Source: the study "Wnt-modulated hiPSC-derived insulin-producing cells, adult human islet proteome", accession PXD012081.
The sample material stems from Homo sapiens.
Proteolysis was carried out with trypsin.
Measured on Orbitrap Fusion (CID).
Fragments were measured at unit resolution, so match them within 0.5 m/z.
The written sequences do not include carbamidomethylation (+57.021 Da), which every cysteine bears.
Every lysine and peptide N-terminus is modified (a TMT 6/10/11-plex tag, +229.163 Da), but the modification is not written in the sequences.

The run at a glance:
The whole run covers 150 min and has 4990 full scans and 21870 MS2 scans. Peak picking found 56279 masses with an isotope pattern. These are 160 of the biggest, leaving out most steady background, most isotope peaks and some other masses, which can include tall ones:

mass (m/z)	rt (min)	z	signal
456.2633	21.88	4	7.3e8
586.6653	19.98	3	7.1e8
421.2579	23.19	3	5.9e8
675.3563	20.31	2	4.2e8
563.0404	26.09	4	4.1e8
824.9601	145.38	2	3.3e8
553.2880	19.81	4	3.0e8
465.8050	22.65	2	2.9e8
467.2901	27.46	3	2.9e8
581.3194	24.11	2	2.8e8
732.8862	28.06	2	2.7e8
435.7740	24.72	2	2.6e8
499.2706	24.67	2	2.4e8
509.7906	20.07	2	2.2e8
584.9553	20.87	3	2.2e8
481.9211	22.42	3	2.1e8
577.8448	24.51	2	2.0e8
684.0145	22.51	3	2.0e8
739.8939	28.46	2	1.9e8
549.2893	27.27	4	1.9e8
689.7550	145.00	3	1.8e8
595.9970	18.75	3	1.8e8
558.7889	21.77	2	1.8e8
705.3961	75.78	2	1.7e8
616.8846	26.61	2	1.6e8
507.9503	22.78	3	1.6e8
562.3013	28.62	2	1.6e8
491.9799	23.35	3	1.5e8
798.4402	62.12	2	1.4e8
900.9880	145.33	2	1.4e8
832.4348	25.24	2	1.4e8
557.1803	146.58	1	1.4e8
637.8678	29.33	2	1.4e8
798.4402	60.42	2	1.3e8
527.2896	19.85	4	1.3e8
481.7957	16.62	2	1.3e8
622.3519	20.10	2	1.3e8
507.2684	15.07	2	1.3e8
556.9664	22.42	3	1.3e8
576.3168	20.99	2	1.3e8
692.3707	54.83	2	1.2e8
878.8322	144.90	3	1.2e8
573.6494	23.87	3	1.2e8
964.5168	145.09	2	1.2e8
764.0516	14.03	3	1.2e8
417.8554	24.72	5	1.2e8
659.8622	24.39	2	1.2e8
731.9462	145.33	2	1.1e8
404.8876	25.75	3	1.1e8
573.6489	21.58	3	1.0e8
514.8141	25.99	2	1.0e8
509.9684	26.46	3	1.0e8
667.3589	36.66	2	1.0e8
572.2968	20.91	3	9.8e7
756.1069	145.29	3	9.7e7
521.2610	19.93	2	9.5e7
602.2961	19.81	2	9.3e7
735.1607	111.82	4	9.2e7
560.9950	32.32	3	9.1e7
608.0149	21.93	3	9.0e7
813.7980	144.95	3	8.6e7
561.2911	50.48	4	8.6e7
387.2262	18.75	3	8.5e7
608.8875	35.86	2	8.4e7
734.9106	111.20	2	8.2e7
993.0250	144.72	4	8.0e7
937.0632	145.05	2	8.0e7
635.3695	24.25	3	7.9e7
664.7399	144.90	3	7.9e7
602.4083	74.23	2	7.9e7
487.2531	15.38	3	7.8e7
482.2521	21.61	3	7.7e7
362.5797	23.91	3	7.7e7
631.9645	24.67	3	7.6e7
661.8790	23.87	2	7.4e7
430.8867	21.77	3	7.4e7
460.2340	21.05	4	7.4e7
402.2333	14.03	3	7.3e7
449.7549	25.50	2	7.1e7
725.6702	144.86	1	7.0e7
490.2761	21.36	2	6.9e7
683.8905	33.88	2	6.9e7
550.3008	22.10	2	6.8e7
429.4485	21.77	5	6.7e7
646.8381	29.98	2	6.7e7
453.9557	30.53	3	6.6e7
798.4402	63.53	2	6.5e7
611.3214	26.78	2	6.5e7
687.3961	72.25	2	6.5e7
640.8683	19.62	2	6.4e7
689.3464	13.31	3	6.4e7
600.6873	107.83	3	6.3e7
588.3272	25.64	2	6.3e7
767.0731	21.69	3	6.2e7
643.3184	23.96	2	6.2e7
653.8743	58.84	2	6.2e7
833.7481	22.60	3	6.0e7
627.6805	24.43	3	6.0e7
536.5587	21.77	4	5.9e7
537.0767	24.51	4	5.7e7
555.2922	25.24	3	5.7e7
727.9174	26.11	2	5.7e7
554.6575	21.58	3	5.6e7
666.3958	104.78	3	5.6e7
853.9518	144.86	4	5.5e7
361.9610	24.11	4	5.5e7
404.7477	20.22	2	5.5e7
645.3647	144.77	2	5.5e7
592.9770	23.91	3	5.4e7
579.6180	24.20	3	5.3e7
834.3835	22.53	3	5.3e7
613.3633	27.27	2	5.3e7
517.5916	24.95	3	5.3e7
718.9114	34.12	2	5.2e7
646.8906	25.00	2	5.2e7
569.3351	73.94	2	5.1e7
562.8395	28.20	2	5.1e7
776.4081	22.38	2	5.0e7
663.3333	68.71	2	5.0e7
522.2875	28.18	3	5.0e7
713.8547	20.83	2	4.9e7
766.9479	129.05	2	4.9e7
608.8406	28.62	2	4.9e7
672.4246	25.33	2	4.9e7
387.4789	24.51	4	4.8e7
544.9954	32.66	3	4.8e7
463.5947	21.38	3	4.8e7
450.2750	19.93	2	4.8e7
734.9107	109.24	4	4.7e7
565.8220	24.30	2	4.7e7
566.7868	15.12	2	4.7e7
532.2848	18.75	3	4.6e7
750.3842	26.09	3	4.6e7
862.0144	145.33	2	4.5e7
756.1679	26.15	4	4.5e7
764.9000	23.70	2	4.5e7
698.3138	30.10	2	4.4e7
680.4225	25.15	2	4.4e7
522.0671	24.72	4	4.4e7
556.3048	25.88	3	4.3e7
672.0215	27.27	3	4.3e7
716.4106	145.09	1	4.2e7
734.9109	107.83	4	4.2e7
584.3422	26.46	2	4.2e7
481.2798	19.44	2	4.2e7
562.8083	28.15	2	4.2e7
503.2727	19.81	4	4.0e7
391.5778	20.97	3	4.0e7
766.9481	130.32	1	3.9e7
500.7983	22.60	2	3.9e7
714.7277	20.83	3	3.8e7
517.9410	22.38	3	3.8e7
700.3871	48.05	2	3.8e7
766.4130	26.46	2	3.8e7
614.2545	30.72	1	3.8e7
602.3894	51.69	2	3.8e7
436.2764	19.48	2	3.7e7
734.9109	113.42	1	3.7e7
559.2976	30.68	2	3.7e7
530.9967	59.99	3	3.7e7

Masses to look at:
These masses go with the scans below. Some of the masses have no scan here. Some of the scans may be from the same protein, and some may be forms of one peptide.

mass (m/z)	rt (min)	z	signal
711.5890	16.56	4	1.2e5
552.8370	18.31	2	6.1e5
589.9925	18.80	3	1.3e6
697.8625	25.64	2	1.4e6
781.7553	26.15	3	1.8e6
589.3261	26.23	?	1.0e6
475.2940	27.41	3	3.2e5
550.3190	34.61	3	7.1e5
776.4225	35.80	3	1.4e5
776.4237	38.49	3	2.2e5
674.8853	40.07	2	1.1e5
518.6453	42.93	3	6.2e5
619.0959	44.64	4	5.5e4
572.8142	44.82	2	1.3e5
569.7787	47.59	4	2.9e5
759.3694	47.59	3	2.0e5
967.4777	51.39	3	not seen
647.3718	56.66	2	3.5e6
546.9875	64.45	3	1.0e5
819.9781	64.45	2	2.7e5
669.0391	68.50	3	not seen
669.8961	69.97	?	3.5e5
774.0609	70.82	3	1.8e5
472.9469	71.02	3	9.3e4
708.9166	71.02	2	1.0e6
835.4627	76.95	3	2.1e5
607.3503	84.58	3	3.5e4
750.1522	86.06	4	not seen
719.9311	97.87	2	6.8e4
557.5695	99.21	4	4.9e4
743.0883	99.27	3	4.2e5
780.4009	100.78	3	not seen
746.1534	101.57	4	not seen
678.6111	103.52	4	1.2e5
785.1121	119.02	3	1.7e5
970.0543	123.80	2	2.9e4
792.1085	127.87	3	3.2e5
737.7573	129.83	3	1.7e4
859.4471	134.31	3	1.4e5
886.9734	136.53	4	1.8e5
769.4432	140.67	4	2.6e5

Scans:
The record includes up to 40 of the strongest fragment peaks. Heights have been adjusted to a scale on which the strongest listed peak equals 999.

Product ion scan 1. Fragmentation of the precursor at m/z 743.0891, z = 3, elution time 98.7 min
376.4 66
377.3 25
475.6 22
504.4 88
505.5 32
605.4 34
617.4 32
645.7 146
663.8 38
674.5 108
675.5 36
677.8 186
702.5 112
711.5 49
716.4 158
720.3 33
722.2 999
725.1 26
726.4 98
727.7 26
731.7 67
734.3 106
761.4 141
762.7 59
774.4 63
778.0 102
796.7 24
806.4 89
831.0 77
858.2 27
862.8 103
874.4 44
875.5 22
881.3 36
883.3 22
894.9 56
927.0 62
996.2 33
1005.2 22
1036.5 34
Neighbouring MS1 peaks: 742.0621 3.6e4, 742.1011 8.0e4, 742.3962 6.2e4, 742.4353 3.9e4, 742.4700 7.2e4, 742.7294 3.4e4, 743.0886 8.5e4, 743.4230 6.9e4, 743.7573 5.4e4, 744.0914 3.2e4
Putative peptide: M(ox)RLESLSYQLSGLQK (prob. 0.99)
Source protein: Lamin-B2 (LMNB2, Q03252)
Identified fragments: 376.4 = y1, 504.4 = y2, 617.4 = y3, 674.5 = y4, 761.4 = y5, 677.8 = b9++, 734.3 = b10++, 806.4 = b12++, 862.8 = b13++, 505.5 = y2 iso1, 675.5 = y4 iso1

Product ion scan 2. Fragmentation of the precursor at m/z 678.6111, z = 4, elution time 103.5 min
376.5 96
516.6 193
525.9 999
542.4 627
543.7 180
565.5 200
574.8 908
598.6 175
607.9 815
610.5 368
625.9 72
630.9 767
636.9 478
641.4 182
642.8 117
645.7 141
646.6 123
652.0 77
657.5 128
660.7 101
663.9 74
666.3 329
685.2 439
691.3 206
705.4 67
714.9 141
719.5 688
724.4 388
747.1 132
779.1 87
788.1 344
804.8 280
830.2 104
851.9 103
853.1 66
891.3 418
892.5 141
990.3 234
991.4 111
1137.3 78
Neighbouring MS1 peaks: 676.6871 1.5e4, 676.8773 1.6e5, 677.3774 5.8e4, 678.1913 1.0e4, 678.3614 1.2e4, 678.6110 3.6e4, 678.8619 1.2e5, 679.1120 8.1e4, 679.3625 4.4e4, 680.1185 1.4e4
Putative peptide: TSAKEEDAFHFVSYVPVNGR (prob. 0.90)
Source protein: Ubiquitin carboxyl-terminal hydrolase isozyme L5 (UCHL5, Q9Y5K5)
Identified fragments: 542.4 = y5, 641.4 = y6, 891.3 = y8, 747.1 = y13++, 804.8 = y14++, 610.5 = b7++, 719.5 = b9++, 788.1 = b10++, 525.9 = b10+++, 574.8 = b11+++, 607.9 = b12+++, 636.9 = b13+++, 691.3 = b14+++, 724.4 = b15+++, 779.1 = b10-H2O++, 892.5 = y8 iso1

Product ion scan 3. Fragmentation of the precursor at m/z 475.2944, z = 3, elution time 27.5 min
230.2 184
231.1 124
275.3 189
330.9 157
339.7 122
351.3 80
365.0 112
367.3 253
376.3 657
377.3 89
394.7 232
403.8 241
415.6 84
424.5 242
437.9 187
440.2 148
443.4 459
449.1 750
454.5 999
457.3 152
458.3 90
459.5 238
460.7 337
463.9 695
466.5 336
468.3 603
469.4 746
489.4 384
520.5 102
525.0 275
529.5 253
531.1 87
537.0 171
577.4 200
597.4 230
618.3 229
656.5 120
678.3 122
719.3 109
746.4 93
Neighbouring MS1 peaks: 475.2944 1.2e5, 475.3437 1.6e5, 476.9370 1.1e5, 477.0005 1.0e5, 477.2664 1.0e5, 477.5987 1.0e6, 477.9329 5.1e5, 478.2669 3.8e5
Putative peptide: HPLTQELK (prob. 0.99)
Source protein: Small ribosomal subunit protein bS6m (MRPS6, P82932)
Identified fragments: 376.3 = y1, 489.4 = y2, 618.3 = y3, 746.4 = y4, 424.5 = y5++, 529.5 = y7++, 367.3 = b1, 577.4 = b3, 678.3 = b4, 339.7 = b4++, 403.8 = b5++, 468.3 = b6++, 525.0 = b7++, 330.9 = b4-H2O++, 394.7 = b5-H2O++, 469.4 = p-H2O+++, 377.3 = y1 iso1

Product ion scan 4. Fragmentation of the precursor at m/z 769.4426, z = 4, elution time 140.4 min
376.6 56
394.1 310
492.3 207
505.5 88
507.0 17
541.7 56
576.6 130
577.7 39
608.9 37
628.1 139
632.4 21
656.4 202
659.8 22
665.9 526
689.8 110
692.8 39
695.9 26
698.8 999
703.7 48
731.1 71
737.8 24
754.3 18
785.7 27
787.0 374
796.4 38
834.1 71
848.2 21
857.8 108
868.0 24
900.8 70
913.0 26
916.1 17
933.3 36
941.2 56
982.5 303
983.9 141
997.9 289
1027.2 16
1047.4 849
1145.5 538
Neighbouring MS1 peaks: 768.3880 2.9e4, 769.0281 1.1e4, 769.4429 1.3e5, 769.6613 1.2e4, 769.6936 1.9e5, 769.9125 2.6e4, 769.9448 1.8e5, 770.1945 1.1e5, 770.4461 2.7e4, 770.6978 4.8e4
Putative peptide: HPLTQELKECEGIVPVPLAEK (prob. 0.99)
Source protein: Small ribosomal subunit protein bS6m (MRPS6, P82932)
Identified fragments: 376.6 = y1, 505.5 = y2, 576.6 = y3, 689.8 = y4, 787.0 = y5, 394.1 = y5++, 492.3 = y7++, 541.7 = y8++, 703.7 = b8++, 848.2 = b10++, 913.0 = b11++, 941.2 = b12++, 628.1 = b12+++, 997.9 = b13++, 1047.4 = b14++, 698.8 = b14+++, 1145.5 = b16++, 857.8 = b19+++

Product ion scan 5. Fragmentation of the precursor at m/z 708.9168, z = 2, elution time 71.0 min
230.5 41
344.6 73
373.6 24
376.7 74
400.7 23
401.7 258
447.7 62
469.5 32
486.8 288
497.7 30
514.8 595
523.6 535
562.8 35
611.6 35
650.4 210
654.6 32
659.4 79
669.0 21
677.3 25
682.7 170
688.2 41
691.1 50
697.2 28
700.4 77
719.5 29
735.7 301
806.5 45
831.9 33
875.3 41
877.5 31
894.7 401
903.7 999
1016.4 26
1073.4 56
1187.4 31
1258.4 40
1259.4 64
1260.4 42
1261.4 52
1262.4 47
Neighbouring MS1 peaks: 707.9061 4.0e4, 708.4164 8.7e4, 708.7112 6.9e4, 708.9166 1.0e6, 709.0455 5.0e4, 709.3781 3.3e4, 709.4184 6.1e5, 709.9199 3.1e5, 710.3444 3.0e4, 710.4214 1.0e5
Putative peptide: NGLPAPDFK (prob. 0.99)
Source protein: Kinesin-like protein KIF21A (KIF21A, Q7Z4S6)
Identified fragments: 376.7 = y1, 523.6 = y2, 735.7 = y4, 806.5 = y5, 903.7 = y6, 344.6 = b1, 401.7 = b2, 514.8 = b3, 611.6 = b4, 682.7 = b5, 894.7 = b7, 497.7 = b3-NH3, 373.6 = a2, 486.8 = a3, 654.6 = a5, 700.4 = p-H2O++

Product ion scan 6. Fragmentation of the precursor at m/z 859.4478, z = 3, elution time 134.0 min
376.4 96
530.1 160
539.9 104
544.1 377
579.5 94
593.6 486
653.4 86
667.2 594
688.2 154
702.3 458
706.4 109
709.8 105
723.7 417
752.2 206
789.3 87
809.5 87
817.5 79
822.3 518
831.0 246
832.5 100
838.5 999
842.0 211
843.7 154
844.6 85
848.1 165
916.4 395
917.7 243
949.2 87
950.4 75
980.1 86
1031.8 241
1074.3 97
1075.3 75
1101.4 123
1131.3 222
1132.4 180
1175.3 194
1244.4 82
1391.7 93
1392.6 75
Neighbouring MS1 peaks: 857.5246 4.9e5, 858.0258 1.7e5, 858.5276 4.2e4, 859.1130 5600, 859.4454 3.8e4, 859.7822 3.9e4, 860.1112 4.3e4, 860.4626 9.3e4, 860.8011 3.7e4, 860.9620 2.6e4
Putative peptide: MEGLECHVFIGGTPLSQDK (prob. 0.99)
Source protein: Probable ATP-dependent RNA helicase DDX20 (DDX20, Q9UHI6)
Identified fragments: 376.4 = y1, 706.4 = y4, 916.4 = y6, 1074.3 = y8, 1131.3 = y9, 1244.4 = y10, 1391.7 = y11, 789.3 = b5, 949.2 = b6, 544.1 = b7++, 593.6 = b8++, 667.2 = b9++, 723.7 = b10++, 752.2 = b11++, 831.0 = b13++, 1101.4 = b18++, 1075.3 = y8 iso1, 1132.4 = y9 iso1, 1392.6 = y11 iso1

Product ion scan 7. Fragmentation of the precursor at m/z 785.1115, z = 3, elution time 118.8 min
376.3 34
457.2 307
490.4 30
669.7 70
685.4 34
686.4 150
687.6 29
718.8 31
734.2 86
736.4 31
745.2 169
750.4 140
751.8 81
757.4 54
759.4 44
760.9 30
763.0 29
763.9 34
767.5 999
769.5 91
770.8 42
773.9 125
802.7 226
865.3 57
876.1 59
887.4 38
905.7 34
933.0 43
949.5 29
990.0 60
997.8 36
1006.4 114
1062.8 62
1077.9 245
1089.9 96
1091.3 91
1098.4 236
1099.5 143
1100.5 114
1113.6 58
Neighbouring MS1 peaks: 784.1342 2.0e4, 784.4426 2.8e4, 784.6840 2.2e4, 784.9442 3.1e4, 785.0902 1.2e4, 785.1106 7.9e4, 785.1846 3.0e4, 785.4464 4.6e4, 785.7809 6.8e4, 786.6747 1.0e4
Putative peptide: INSLTEEKDDFINK (prob. 0.99)
Source protein: GRIP and coiled-coil domain-containing protein 2 (GCC2, Q8IWJ2)
Identified fragments: 376.3 = y1, 490.4 = y2, 750.4 = y4, 865.3 = y5, 734.2 = y8++, 905.7 = y11++, 1006.4 = y13++, 457.2 = b2, 887.4 = b6, 687.6 = b8++, 745.2 = b9++, 802.7 = b10++, 876.1 = b11++

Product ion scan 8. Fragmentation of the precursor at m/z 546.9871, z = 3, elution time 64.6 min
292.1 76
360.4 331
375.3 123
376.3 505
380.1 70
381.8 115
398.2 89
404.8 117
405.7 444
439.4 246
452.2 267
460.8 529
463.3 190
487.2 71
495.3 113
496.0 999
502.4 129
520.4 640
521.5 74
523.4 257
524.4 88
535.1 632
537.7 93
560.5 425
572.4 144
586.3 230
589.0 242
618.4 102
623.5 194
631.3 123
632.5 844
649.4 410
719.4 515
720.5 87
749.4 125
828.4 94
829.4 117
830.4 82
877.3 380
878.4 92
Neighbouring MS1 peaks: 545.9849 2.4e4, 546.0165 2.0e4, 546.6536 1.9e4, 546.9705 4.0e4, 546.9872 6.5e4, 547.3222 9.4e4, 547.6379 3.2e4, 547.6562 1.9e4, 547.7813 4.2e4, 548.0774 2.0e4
Putative peptide: TGVVYQIEGSK (prob. 0.99)
Source protein: Soluble calcium-activated nucleotidase 1 (CANT1, Q8WVQ1)
Identified fragments: 376.3 = y1, 463.3 = y2, 520.4 = y3, 649.4 = y4, 381.8 = y5++, 586.3 = b4, 749.4 = b5, 375.3 = b5++, 877.3 = b6, 439.4 = b6++, 496.0 = b7++, 560.5 = b8++, 589.0 = b9++, 632.5 = b10++, 502.4 = y3-H2O, 631.3 = y4-H2O, 623.5 = b10-H2O++, 521.5 = y3 iso1, 878.4 = b6 iso1

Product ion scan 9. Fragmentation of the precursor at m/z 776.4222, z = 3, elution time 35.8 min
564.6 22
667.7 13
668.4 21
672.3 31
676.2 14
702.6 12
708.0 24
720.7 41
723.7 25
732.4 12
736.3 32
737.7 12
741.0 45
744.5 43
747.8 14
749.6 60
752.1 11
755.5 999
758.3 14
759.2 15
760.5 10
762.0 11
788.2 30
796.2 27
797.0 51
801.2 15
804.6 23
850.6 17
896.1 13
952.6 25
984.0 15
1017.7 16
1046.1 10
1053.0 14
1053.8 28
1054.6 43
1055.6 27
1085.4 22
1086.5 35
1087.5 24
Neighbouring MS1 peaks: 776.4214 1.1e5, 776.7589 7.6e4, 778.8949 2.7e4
Putative peptide: MIM(ox)DQEKQEGVSTK (prob. 0.65) or M(ox)IMDQEKQEGVSTK (prob. 0.25)
Positional isomers that this scan does not fully resolve.
Source protein: General transcription factor 3C polypeptide 1 (GTF3C1, Q12789)
Identified fragments, taking the likeliest candidate: 564.6 = y3, 720.7 = y5, 804.6 = b9++

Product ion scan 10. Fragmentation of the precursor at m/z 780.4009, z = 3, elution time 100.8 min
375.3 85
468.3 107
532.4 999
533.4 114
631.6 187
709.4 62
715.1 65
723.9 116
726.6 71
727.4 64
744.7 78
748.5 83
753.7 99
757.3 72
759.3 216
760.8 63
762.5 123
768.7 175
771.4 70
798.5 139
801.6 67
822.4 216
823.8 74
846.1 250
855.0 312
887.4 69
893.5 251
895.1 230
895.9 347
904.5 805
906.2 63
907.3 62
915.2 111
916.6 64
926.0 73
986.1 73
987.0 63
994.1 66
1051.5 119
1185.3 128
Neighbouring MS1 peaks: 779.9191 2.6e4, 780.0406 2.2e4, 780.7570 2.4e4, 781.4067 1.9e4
Putative peptide: ATGSYIAGTNGNSN(deam)GLVPM(ox)LR (prob. 0.50) or ATGSYIAGTN(deam)GNSNGLVPM(ox)LR (prob. 0.25) or ATGSYIAGTN(deam)GNSNGLVP(ox)MLR (prob. 0.05)
Positional isomers that this scan does not fully resolve.
Source protein: Ribonucleoside-diphosphate reductase large subunit (RRM1, P23921)
Identified fragments, taking the likeliest candidate: 532.4 = y4, 631.6 = y5, 744.7 = y6, 801.6 = y7, 916.6 = y8, 723.9 = y14++, 759.3 = y15++, 709.4 = b5, 822.4 = b6, 893.5 = b7, 1051.5 = b9, 798.5 = b15++, 855.0 = b16++, 904.5 = b17++, 726.6 = y6-H2O, 715.1 = y14-H2O++, 846.1 = b16-H2O++, 895.9 = b17-H2O++, 533.4 = y4 iso1

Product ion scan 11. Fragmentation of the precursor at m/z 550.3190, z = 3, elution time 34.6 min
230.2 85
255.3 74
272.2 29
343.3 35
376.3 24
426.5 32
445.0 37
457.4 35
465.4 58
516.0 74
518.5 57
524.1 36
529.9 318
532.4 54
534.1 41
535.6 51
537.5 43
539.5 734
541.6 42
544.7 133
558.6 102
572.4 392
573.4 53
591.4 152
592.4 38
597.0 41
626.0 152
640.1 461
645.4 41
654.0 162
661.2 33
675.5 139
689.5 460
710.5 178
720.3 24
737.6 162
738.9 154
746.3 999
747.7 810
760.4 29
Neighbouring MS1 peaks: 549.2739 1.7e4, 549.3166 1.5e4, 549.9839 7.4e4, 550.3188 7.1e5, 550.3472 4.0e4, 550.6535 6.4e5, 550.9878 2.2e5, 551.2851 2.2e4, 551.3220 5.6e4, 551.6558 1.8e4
Putative peptide: LNDKEGYVPR (prob. 0.99)
Source protein: Apoptosis-stimulating of p53 protein 2 (TP53BP2, Q13625)
Identified fragments: 272.2 = y2, 591.4 = y5, 720.3 = y6, 539.5 = y7++, 597.0 = y8++, 654.0 = y9++, 343.3 = b1, 457.4 = b2, 572.4 = b3, 465.4 = b4++, 529.9 = b5++, 558.6 = b6++, 640.1 = b7++, 689.5 = b8++, 544.7 = p-H2O+++, 573.4 = b3 iso1, 592.4 = y5 iso1

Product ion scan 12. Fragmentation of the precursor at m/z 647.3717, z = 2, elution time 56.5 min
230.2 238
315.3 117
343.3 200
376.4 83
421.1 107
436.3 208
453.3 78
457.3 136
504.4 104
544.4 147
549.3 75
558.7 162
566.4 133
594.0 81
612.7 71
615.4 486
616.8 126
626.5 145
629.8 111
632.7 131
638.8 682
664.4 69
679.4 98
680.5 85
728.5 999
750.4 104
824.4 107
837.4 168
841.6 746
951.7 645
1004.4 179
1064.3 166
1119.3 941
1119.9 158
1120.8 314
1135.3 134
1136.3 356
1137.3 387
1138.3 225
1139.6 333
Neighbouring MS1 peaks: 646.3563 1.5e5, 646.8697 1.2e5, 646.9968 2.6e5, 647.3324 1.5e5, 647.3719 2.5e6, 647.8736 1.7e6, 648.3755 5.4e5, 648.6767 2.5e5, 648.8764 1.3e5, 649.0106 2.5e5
Putative peptide: LNSAIIYDR (prob. 0.99)
Source protein: Ribonucleoside-diphosphate reductase large subunit (RRM1, P23921)
Identified fragments: 453.3 = y3, 566.4 = y4, 679.4 = y5, 750.4 = y6, 837.4 = y7, 951.7 = y8, 343.3 = b1, 457.3 = b2, 544.4 = b3, 615.4 = b4, 728.5 = b5, 841.6 = b6, 436.3 = y3-NH3, 549.3 = y4-NH3, 315.3 = a1, 638.8 = p-H2O++

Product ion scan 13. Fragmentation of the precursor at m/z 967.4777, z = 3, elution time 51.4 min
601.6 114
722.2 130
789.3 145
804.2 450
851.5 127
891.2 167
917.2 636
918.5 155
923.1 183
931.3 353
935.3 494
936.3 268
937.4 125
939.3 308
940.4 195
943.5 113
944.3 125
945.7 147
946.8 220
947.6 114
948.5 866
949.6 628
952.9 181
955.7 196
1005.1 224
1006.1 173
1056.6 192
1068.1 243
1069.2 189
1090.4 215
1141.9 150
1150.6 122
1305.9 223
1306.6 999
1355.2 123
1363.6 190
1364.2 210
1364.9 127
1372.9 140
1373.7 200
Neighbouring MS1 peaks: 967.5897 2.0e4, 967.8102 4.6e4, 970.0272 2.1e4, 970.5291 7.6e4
Putative peptide: SYLEGSSDNQLKDSESTPVDDR (prob. 0.90)
Source protein: Probable ATP-dependent RNA helicase DDX20 (DDX20, Q9UHI6)
Identified fragments: 789.3 = y7, 918.5 = y8, 917.2 = y14++, 1090.4 = y18++, 891.2 = b12++, 948.5 = b13++, 1056.6 = b15++, 1150.6 = b17++, 1306.6 = b20++, 1363.6 = b21++

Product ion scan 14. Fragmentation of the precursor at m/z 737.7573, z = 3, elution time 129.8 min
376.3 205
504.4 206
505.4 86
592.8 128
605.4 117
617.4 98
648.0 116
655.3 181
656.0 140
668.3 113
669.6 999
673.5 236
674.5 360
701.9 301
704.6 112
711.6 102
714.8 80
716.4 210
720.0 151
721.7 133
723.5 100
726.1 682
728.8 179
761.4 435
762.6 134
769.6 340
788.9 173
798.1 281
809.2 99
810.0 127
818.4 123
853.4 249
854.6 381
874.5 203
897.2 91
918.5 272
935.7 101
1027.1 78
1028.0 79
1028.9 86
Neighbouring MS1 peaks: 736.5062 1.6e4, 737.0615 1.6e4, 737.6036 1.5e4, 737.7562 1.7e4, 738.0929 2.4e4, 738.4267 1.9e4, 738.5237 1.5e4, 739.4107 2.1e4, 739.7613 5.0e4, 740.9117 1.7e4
Against scan 1, this peptide measures about 16.00 Da lighter. Recurring here: that scan's y1, y2, y3, y4 and y5. Moved by the same mass, divided by the ion's charge: that scan's b9++ to 669.6, b10++ to 726.1, b12++ to 798.1, b13++ to 854.6.
Putative peptide: MRLESLSYQLSGLQK (prob. 0.99)
Source protein: Lamin-B2 (LMNB2, Q03252)
Identified fragments: 376.3 = y1, 504.4 = y2, 617.4 = y3, 674.5 = y4, 761.4 = y5, 874.5 = y6, 605.4 = b8++, 669.6 = b9++, 726.1 = b10++, 769.6 = b11++, 798.1 = b12++, 854.6 = b13++, 918.5 = b14++, 505.4 = y2 iso1

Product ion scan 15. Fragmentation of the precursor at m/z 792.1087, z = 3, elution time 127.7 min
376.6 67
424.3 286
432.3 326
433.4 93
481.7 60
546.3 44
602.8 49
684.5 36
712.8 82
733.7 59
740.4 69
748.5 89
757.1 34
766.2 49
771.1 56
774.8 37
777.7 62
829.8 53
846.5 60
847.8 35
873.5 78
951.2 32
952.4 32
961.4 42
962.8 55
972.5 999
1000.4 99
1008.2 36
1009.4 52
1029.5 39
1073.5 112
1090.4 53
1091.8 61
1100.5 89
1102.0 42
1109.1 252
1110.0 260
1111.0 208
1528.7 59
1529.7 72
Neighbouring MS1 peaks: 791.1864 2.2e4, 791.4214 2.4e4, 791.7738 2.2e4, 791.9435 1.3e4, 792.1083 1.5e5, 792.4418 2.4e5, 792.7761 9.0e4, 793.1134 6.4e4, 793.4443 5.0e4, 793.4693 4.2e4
Putative peptide: SDPTSYAGYIEDLKK (prob. 0.99)
Source protein: Sodium/potassium-transporting ATPase subunit beta-3 (ATP1B3, P54709)
Identified fragments: 376.6 = y1, 733.7 = y2, 846.5 = y3, 424.3 = y3++, 481.7 = y4++, 712.8 = y8++, 873.5 = y11++, 972.5 = y13++, 1029.5 = y14++, 432.3 = b2, 1528.7 = b12, 1000.4 = b14++, 433.4 = b2 iso1

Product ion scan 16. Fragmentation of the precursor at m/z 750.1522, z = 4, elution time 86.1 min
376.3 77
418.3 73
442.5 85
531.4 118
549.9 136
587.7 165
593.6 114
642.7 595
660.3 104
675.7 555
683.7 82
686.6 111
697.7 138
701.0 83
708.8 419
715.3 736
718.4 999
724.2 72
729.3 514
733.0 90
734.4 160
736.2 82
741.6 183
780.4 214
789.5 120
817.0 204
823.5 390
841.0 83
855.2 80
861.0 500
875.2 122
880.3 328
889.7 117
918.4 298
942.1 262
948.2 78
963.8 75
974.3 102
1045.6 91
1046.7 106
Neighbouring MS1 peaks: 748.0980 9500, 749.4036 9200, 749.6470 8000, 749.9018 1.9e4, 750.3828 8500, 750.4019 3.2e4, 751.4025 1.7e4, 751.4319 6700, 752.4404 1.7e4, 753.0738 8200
Putative peptide: KN(deam)GNHVANSPVSIM(ox)VVQSEIGDAR (prob. 0.40) or KNGNHVAN(deam)SPVSIM(ox)VVQSEIGDAR (prob. 0.10) or KNGN(deam)HVANSPVSIM(ox)VVQSEIGDAR (prob. 0.10)
Positional isomers that this scan does not fully resolve.
Source protein: Filamin-B (FLNB, O75369), if the peptide is right
Identified fragments, taking the likeliest candidate: 418.3 = y4, 531.4 = y5, 660.3 = y6, 587.7 = b1, 789.5 = b11++, 889.7 = b13++, 593.6 = b13+++, 642.7 = b14+++, 675.7 = b15+++, 708.8 = b16+++, 823.5 = b19+++, 861.0 = b20+++, 918.4 = b22+++, 942.1 = b23+++

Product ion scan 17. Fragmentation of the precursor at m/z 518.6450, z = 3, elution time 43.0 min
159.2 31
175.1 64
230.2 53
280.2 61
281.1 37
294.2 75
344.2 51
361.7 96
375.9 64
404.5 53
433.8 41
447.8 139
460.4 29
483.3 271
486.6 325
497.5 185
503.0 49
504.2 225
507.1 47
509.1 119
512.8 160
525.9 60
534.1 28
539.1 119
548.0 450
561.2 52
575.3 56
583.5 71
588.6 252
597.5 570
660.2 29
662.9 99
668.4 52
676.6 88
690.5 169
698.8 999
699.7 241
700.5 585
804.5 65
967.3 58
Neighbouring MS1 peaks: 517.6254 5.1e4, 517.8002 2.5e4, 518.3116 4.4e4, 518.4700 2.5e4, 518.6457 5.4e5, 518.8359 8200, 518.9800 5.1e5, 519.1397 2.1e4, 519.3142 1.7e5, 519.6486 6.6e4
Putative peptide: KYGSVTVWR (prob. 0.99)
Source protein: Serine/threonine-protein phosphatase 4 catalytic subunit (PPP4C, P60510)
Identified fragments: 175.1 = y1, 460.4 = y3, 561.2 = y4, 660.2 = y5, 804.5 = y7, 294.2 = b1++, 375.9 = b2++, 404.5 = b3++, 447.8 = b4++, 497.5 = b5++, 548.0 = b6++, 597.5 = b7++, 690.5 = b8++, 344.2 = y2-NH3, 588.6 = b7-H2O++, 512.8 = p-H2O+++, 159.2 = imm W

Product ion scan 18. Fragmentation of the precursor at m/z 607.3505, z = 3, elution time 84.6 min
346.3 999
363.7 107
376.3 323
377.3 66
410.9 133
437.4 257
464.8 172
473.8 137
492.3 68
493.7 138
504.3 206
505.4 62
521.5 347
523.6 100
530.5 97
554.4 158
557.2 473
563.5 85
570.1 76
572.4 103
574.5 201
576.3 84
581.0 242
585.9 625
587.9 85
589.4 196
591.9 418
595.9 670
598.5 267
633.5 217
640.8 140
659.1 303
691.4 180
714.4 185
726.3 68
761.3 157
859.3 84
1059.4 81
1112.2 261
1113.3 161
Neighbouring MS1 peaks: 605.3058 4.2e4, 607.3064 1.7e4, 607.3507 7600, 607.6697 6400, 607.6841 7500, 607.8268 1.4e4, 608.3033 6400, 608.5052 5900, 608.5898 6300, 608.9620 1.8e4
Putative peptide: M(ox)QLLQSLQEQK (prob. 0.90)
Source protein: Thyroid receptor-interacting protein 11 (TRIP11, Q15643)
Identified fragments: 376.3 = y1, 504.3 = y2, 633.5 = y3, 761.3 = y4, 859.3 = b5, 473.8 = b6++, 530.5 = b7++, 659.1 = b9++, 464.8 = b6-H2O++, 521.5 = b7-H2O++

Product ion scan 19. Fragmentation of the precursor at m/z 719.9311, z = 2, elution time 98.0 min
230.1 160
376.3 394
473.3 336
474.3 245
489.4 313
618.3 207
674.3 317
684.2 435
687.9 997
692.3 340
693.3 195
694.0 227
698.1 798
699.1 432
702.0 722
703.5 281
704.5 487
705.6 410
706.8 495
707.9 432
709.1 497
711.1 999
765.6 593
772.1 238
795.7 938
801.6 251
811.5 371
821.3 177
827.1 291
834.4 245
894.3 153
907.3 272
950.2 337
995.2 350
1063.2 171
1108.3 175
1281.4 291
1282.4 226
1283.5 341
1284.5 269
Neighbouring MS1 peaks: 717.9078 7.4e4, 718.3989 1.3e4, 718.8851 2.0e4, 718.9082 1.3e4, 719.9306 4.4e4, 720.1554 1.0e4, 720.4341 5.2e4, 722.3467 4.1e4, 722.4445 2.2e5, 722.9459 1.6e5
Putative peptide: TITEFELK (prob. 0.99)
Source protein: Isoform 2 of Extracellular matrix organizing protein FRAS1 (FRAS1, Q86XX4-2) (or a close relative)
Identified fragments: 376.3 = y1, 489.4 = y2, 618.3 = y3, 765.6 = y4, 894.3 = y5, 995.2 = y6, 1108.3 = y7, 674.3 = b4, 821.3 = b5, 950.2 = b6, 711.1 = p-H2O++

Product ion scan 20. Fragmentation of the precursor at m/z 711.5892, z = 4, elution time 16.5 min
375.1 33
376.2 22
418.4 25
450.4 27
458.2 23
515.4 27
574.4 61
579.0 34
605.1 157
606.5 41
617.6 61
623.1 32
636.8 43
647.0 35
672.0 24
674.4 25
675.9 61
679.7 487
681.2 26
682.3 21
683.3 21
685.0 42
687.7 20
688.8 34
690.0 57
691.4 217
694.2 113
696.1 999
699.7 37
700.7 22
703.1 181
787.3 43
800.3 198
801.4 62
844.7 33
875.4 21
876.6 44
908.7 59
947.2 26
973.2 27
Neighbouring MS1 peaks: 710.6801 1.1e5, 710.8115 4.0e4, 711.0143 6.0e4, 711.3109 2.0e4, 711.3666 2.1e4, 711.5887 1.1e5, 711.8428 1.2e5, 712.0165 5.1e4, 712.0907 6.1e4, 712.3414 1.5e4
Putative peptide: QM(ox)QEHEQDSELREQM(ox)SGYK (prob. 0.99)
Source protein: Serine/threonine-protein kinase TAO1 (TAOK1, Q7L7X3)
Identified fragments: 683.3 = y4, 908.7 = y13++, 973.2 = y14++, 679.7 = b9++, 605.1 = a3

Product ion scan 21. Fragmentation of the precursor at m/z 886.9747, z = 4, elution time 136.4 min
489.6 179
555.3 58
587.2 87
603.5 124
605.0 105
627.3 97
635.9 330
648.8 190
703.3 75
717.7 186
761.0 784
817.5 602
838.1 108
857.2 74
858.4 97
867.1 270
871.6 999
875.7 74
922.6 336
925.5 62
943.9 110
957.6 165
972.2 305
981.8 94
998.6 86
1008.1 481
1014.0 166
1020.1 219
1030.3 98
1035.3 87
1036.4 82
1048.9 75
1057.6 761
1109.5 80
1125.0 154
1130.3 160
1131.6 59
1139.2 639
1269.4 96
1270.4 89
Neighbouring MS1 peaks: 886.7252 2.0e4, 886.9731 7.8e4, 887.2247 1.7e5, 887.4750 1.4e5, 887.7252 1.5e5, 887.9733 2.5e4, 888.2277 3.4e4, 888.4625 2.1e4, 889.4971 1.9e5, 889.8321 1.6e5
Putative peptide: IDCVSKNEDIPNVAVYPHNGM(ox)IDLK (prob. 0.99)
Source protein: Sodium/potassium-transporting ATPase subunit beta-3 (ATP1B3, P54709)
Identified fragments: 489.6 = y2, 717.7 = y4, 587.2 = y8++, 1014.0 = y16++, 1030.3 = y23+++, 703.3 = b8++, 922.6 = b12++, 972.2 = b13++, 875.7 = b19+++, 998.6 = b14-H2O++, 943.9 = y21+++ or b21+++

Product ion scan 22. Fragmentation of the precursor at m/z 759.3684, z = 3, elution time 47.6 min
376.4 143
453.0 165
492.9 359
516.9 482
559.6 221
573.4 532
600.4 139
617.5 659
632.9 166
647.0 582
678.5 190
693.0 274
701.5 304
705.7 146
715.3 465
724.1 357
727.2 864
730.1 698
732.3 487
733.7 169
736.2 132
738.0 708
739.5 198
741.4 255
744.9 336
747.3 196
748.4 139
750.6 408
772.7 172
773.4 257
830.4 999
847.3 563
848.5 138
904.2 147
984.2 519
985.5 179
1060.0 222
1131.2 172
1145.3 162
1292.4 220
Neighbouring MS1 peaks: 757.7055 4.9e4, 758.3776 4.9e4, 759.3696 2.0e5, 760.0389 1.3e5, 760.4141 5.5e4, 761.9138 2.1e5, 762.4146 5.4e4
Putative peptide: REEMEQLFHDDQGGVTR (prob. 0.90)
Source protein: Thyroid receptor-interacting protein 11 (TRIP11, Q15643)
Identified fragments: 617.5 = y6, 732.3 = y7, 847.3 = y8, 984.2 = y9, 492.9 = y9++, 1131.2 = y10, 904.2 = b5, 453.0 = b5++, 516.9 = b6++, 1145.3 = b7, 573.4 = b7++, 1292.4 = b8, 647.0 = b8++, 715.3 = b9++, 772.7 = b10++, 830.4 = b11++, 701.5 = b16+++, 747.3 = a4

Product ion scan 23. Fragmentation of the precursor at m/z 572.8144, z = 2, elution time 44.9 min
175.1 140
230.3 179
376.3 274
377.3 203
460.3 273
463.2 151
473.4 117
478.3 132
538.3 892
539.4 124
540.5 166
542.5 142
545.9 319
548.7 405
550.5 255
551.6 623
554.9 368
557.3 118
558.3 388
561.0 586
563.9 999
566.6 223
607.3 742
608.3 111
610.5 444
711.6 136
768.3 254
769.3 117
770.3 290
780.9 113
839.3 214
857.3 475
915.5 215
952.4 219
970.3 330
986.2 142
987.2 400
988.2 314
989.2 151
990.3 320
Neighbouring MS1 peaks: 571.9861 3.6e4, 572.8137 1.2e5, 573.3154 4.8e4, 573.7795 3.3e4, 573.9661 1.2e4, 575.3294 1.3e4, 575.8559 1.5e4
Putative peptide: FTEYSLR (prob. 0.99)
Source protein: Netrin receptor DCC (DCC, P43146)
Identified fragments: 175.1 = y1, 538.3 = y4, 768.3 = y6, 478.3 = b2, 607.3 = b3, 770.3 = b4, 857.3 = b5, 970.3 = b6, 460.3 = b2-H2O, 839.3 = b5-H2O, 952.4 = b6-H2O, 563.9 = p-H2O++, 539.4 = y4 iso1, 608.3 = b3 iso1, 769.3 = y6 iso1

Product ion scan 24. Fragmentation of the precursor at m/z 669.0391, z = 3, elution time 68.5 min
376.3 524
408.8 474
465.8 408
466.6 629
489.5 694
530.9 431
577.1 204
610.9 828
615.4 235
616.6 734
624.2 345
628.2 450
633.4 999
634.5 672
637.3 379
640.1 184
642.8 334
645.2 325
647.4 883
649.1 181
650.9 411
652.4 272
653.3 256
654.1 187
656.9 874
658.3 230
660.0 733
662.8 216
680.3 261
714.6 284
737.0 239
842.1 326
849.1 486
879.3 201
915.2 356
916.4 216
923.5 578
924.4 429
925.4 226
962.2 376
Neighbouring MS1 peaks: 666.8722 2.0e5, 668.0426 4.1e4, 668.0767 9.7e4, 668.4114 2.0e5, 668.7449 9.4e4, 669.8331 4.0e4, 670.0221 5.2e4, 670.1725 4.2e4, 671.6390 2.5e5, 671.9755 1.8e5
Putative peptide: no peptide assigned

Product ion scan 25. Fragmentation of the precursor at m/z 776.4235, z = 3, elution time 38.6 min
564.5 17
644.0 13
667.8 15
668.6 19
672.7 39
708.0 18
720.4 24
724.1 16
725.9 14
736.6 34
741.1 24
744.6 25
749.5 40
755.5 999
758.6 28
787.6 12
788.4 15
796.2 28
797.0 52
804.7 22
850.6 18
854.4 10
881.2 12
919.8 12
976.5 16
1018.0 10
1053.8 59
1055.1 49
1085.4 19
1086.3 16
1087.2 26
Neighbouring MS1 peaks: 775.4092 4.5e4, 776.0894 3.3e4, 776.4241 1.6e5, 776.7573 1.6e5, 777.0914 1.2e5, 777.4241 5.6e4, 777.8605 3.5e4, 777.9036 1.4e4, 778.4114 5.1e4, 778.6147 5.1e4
Putative peptide: M(ox)IMDQEKQEGVSTK (prob. 0.50) or MIM(ox)DQEKQEGVSTK (prob. 0.40)
Positional isomers that this scan does not fully resolve.
Source protein: General transcription factor 3C polypeptide 1 (GTF3C1, Q12789)
Identified fragments, taking the likeliest candidate: 720.4 = y5, 736.6 = b4, 804.7 = b9++

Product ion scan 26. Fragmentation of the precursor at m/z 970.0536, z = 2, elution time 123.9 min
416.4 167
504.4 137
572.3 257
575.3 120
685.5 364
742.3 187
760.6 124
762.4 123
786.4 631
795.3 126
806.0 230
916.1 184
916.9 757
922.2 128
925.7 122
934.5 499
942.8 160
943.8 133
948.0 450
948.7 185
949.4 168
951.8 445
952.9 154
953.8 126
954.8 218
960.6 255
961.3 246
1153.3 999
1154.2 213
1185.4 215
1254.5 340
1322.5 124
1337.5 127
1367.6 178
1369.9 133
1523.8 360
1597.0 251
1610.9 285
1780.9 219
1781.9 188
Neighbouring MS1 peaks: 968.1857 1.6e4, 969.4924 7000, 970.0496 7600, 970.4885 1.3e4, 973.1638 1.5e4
Putative peptide: ITQLTPFNGYAGAK (prob. 0.99)
Source protein: Long-chain fatty acid transport protein 2 (SLC27A2, O14975)
Identified fragments: 504.4 = y3, 575.3 = y4, 795.3 = y6, 1153.3 = y9, 1254.5 = y10, 1367.6 = y11, 1597.0 = y13, 572.3 = b3, 685.5 = b4, 786.4 = b5, 416.4 = a2, 1154.2 = y9 iso1

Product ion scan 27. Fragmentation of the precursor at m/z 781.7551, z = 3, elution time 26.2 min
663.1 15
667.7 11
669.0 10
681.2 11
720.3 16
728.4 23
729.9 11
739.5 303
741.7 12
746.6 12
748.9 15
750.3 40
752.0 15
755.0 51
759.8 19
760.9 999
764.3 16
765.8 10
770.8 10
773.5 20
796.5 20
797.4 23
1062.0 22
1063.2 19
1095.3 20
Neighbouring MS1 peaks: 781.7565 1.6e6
Putative peptide: M(ox)IM(ox)DQEKQEGVSTK (prob. 0.90)
Source protein: General transcription factor 3C polypeptide 1 (GTF3C1, Q12789)
Identified fragments: 796.5 = y10++

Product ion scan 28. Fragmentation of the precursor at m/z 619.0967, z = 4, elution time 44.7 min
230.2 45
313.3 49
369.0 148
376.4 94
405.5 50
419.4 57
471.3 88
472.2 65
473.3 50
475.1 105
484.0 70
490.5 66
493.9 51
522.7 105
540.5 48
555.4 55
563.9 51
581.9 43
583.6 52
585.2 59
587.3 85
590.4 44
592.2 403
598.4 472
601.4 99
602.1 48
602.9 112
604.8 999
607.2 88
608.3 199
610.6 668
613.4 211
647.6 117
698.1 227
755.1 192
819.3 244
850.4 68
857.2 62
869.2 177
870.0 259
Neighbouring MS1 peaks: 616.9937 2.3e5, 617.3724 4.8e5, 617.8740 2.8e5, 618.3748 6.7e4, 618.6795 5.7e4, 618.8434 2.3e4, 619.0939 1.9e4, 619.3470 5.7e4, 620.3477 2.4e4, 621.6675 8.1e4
Putative peptide: LQHQTELTNQLEYNKR (prob. 0.99)
Source protein: Serine/threonine-protein kinase TAO1 (TAOK1, Q7L7X3)
Identified fragments: 405.5 = y4++, 647.6 = y8++, 698.1 = y9++, 471.3 = b2, 608.3 = b3, 369.0 = b4++, 419.4 = b5++, 484.0 = b6++, 819.3 = y11++ or b5-H2O

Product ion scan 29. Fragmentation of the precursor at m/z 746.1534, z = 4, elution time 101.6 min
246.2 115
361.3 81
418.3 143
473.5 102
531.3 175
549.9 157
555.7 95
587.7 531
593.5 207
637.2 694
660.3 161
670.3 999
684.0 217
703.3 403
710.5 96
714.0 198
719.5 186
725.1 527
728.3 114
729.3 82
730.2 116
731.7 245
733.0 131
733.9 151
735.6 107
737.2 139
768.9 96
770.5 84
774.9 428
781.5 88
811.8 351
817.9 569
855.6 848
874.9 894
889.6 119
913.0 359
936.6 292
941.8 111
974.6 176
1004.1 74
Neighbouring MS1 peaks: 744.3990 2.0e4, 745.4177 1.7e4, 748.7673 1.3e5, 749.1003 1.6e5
Putative peptide: KN(deam)GNHVANSPVSIMVVQSEIGDAR (prob. 0.35) or KNGNHVAN(deam)SPVSIMVVQSEIGDAR (prob. 0.10) or KNGN(deam)HVANSPVSIMVVQSEIGDAR (prob. 0.05)
Positional isomers that this scan does not fully resolve.
Source protein: Filamin-B (FLNB, O75369), if the peptide is right
Identified fragments, taking the likeliest candidate: 246.2 = y2, 361.3 = y3, 418.3 = y4, 531.3 = y5, 660.3 = y6, 974.6 = y9, 889.6 = b13++, 593.5 = b13+++, 637.2 = b14+++, 1004.1 = b15++, 670.3 = b15+++, 774.9 = b18+++, 817.9 = b19+++, 874.9 = b21+++, 913.0 = b22+++, 555.7 = b12+++ or b6++, 703.3 = y13++ or b16+++, 855.6 = b4-H2O or b20+++

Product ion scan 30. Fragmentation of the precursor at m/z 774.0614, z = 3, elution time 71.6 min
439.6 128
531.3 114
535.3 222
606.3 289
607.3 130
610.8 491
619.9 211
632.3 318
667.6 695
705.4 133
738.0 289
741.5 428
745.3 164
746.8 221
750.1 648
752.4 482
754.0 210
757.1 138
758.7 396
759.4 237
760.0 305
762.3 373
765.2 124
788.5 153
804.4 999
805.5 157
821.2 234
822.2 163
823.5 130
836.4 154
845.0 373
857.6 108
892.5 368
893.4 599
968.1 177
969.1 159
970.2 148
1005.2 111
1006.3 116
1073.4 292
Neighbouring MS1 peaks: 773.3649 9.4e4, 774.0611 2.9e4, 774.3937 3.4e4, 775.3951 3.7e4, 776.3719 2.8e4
Putative peptide: not identified

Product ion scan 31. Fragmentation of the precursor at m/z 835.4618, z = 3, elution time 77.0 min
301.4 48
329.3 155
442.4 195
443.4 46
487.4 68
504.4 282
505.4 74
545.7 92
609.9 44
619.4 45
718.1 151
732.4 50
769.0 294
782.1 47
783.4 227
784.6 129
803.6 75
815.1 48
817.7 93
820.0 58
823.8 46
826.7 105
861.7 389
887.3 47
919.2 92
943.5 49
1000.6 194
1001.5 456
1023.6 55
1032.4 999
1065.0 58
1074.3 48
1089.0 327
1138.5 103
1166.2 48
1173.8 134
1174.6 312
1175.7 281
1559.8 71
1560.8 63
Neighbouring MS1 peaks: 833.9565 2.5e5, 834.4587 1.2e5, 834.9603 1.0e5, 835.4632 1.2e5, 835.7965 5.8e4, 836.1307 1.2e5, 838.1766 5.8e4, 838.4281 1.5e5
Putative peptide: VIPEDASESEEKLDQK (prob. 0.99)
Source protein: Activity-dependent neuroprotector homeobox protein (ADNP, Q9H2P0)
Identified fragments: 504.4 = y2, 619.4 = y3, 732.4 = y4, 609.9 = y6++, 718.1 = y8++, 861.7 = y11++, 919.2 = y12++, 1032.4 = y14++, 1089.0 = y15++, 329.3 = b1, 442.4 = b2, 783.4 = b5, 887.3 = b12++, 943.5 = b13++, 1001.5 = b14++, 1065.0 = b15++, 487.4 = y2-NH3, 443.4 = b2 iso1, 505.4 = y2 iso1

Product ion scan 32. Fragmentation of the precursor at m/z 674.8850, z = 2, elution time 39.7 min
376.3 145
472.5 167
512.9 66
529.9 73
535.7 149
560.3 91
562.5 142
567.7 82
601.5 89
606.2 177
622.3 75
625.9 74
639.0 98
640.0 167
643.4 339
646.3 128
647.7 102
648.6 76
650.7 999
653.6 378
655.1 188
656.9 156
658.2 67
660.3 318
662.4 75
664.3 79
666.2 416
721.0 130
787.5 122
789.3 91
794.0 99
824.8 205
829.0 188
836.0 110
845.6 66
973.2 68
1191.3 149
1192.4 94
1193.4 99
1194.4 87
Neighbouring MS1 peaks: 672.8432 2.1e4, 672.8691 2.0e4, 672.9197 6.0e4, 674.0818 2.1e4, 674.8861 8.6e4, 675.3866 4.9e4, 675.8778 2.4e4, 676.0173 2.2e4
Putative peptide: NSENLWK (prob. 0.85)
Source protein: Centromere protein I (CENPI, Q92674)
Identified fragments: 376.3 = y1, 562.5 = y2, 789.3 = y4, 560.3 = b3, 787.5 = b5, 666.2 = p-H2O++

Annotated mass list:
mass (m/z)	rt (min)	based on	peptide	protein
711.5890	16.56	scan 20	QM(ox)QEHEQDSELREQM(ox)SGYK	TAOK1
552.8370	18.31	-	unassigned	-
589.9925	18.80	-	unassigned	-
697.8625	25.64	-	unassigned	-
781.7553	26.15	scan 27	M(ox)IM(ox)DQEKQEGVSTK	GTF3C1
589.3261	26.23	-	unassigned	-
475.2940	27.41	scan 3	HPLTQELK	MRPS6
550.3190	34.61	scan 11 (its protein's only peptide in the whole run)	LNDKEGYVPR	TP53BP2 (rests on one peptide)
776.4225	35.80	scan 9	MIM(ox)DQEKQEGVSTK (site uncertain)	GTF3C1
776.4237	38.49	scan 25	M(ox)IMDQEKQEGVSTK (site uncertain)	GTF3C1
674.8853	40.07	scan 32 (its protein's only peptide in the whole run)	NSENLWK	CENPI (rests on one peptide)
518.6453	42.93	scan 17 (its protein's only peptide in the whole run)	KYGSVTVWR	PPP4C (rests on one peptide)
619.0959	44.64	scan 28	LQHQTELTNQLEYNKR	TAOK1
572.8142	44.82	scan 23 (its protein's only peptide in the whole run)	FTEYSLR	DCC (rests on one peptide)
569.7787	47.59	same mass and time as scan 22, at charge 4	REEMEQLFHDDQGGVTR	TRIP11
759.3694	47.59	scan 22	REEMEQLFHDDQGGVTR	TRIP11
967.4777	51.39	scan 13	SYLEGSSDNQLKDSESTPVDDR	DDX20
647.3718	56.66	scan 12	LNSAIIYDR	RRM1
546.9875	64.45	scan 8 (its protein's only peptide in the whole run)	TGVVYQIEGSK	CANT1 (rests on one peptide)
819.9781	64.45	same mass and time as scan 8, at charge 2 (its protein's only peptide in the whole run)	TGVVYQIEGSK	CANT1 (rests on one peptide)
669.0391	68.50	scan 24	unassigned	-
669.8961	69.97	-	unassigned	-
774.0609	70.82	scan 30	unassigned	-
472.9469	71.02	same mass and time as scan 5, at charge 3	NGLPAPDFK	KIF21A
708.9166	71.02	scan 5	NGLPAPDFK	KIF21A
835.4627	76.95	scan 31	VIPEDASESEEKLDQK	ADNP
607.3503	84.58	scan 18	M(ox)QLLQSLQEQK	TRIP11
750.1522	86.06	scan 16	KN(deam)GNHVANSPVSIM(ox)VVQSEIGDAR (only a guess)	FLNB, if the peptide is right
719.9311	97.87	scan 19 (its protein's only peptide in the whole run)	TITEFELK	FRAS1 (or a close relative) (rests on one peptide)
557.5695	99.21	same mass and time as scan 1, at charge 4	M(ox)RLESLSYQLSGLQK	LMNB2
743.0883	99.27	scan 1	M(ox)RLESLSYQLSGLQK	LMNB2
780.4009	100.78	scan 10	ATGSYIAGTNGNSN(deam)GLVPM(ox)LR (site uncertain)	RRM1
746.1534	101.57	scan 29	KN(deam)GNHVANSPVSIMVVQSEIGDAR (only a guess)	FLNB, if the peptide is right
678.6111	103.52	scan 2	TSAKEEDAFHFVSYVPVNGR	UCHL5
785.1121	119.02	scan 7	INSLTEEKDDFINK	GCC2
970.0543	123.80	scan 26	ITQLTPFNGYAGAK	SLC27A2
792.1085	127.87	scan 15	SDPTSYAGYIEDLKK	ATP1B3
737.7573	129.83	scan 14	MRLESLSYQLSGLQK	LMNB2
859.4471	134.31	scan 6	MEGLECHVFIGGTPLSQDK	DDX20
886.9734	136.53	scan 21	IDCVSKNEDIPNVAVYPHNGM(ox)IDLK	ATP1B3
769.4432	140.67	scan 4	HPLTQELKECEGIVPVPLAEK	MRPS6

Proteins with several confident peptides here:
- Scans 3 and 4: 2 peptides of Small ribosomal subunit protein bS6m (MRPS6, P82932). These scans cover residues 96-116 of its 125 residues.
- Scans 6 and 13: 2 peptides of Probable ATP-dependent RNA helicase DDX20 (DDX20, Q9UHI6). These scans cover residues 157-175 and 672-693 of its 824 residues.
- Scans 10 and 12: 2 peptides of Ribonucleoside-diphosphate reductase large subunit (RRM1, P23921). These scans cover residues 131-139 and 257-277 of its 792 residues.
- Scans 15 and 21: 2 peptides of Sodium/potassium-transporting ATPase subunit beta-3 (ATP1B3, P54709). These scans cover residues 98-112 and 189-213 of its 279 residues.
- Scans 18 and 22: 2 peptides of Thyroid receptor-interacting protein 11 (TRIP11, Q15643). These scans cover residues 927-937 and 1814-1830 of its 1979 residues.
- Scans 20 and 28: 2 peptides of Serine/threonine-protein kinase TAO1 (TAOK1, Q7L7X3). These scans cover residues 450-468 and 680-695 of its 1001 residues.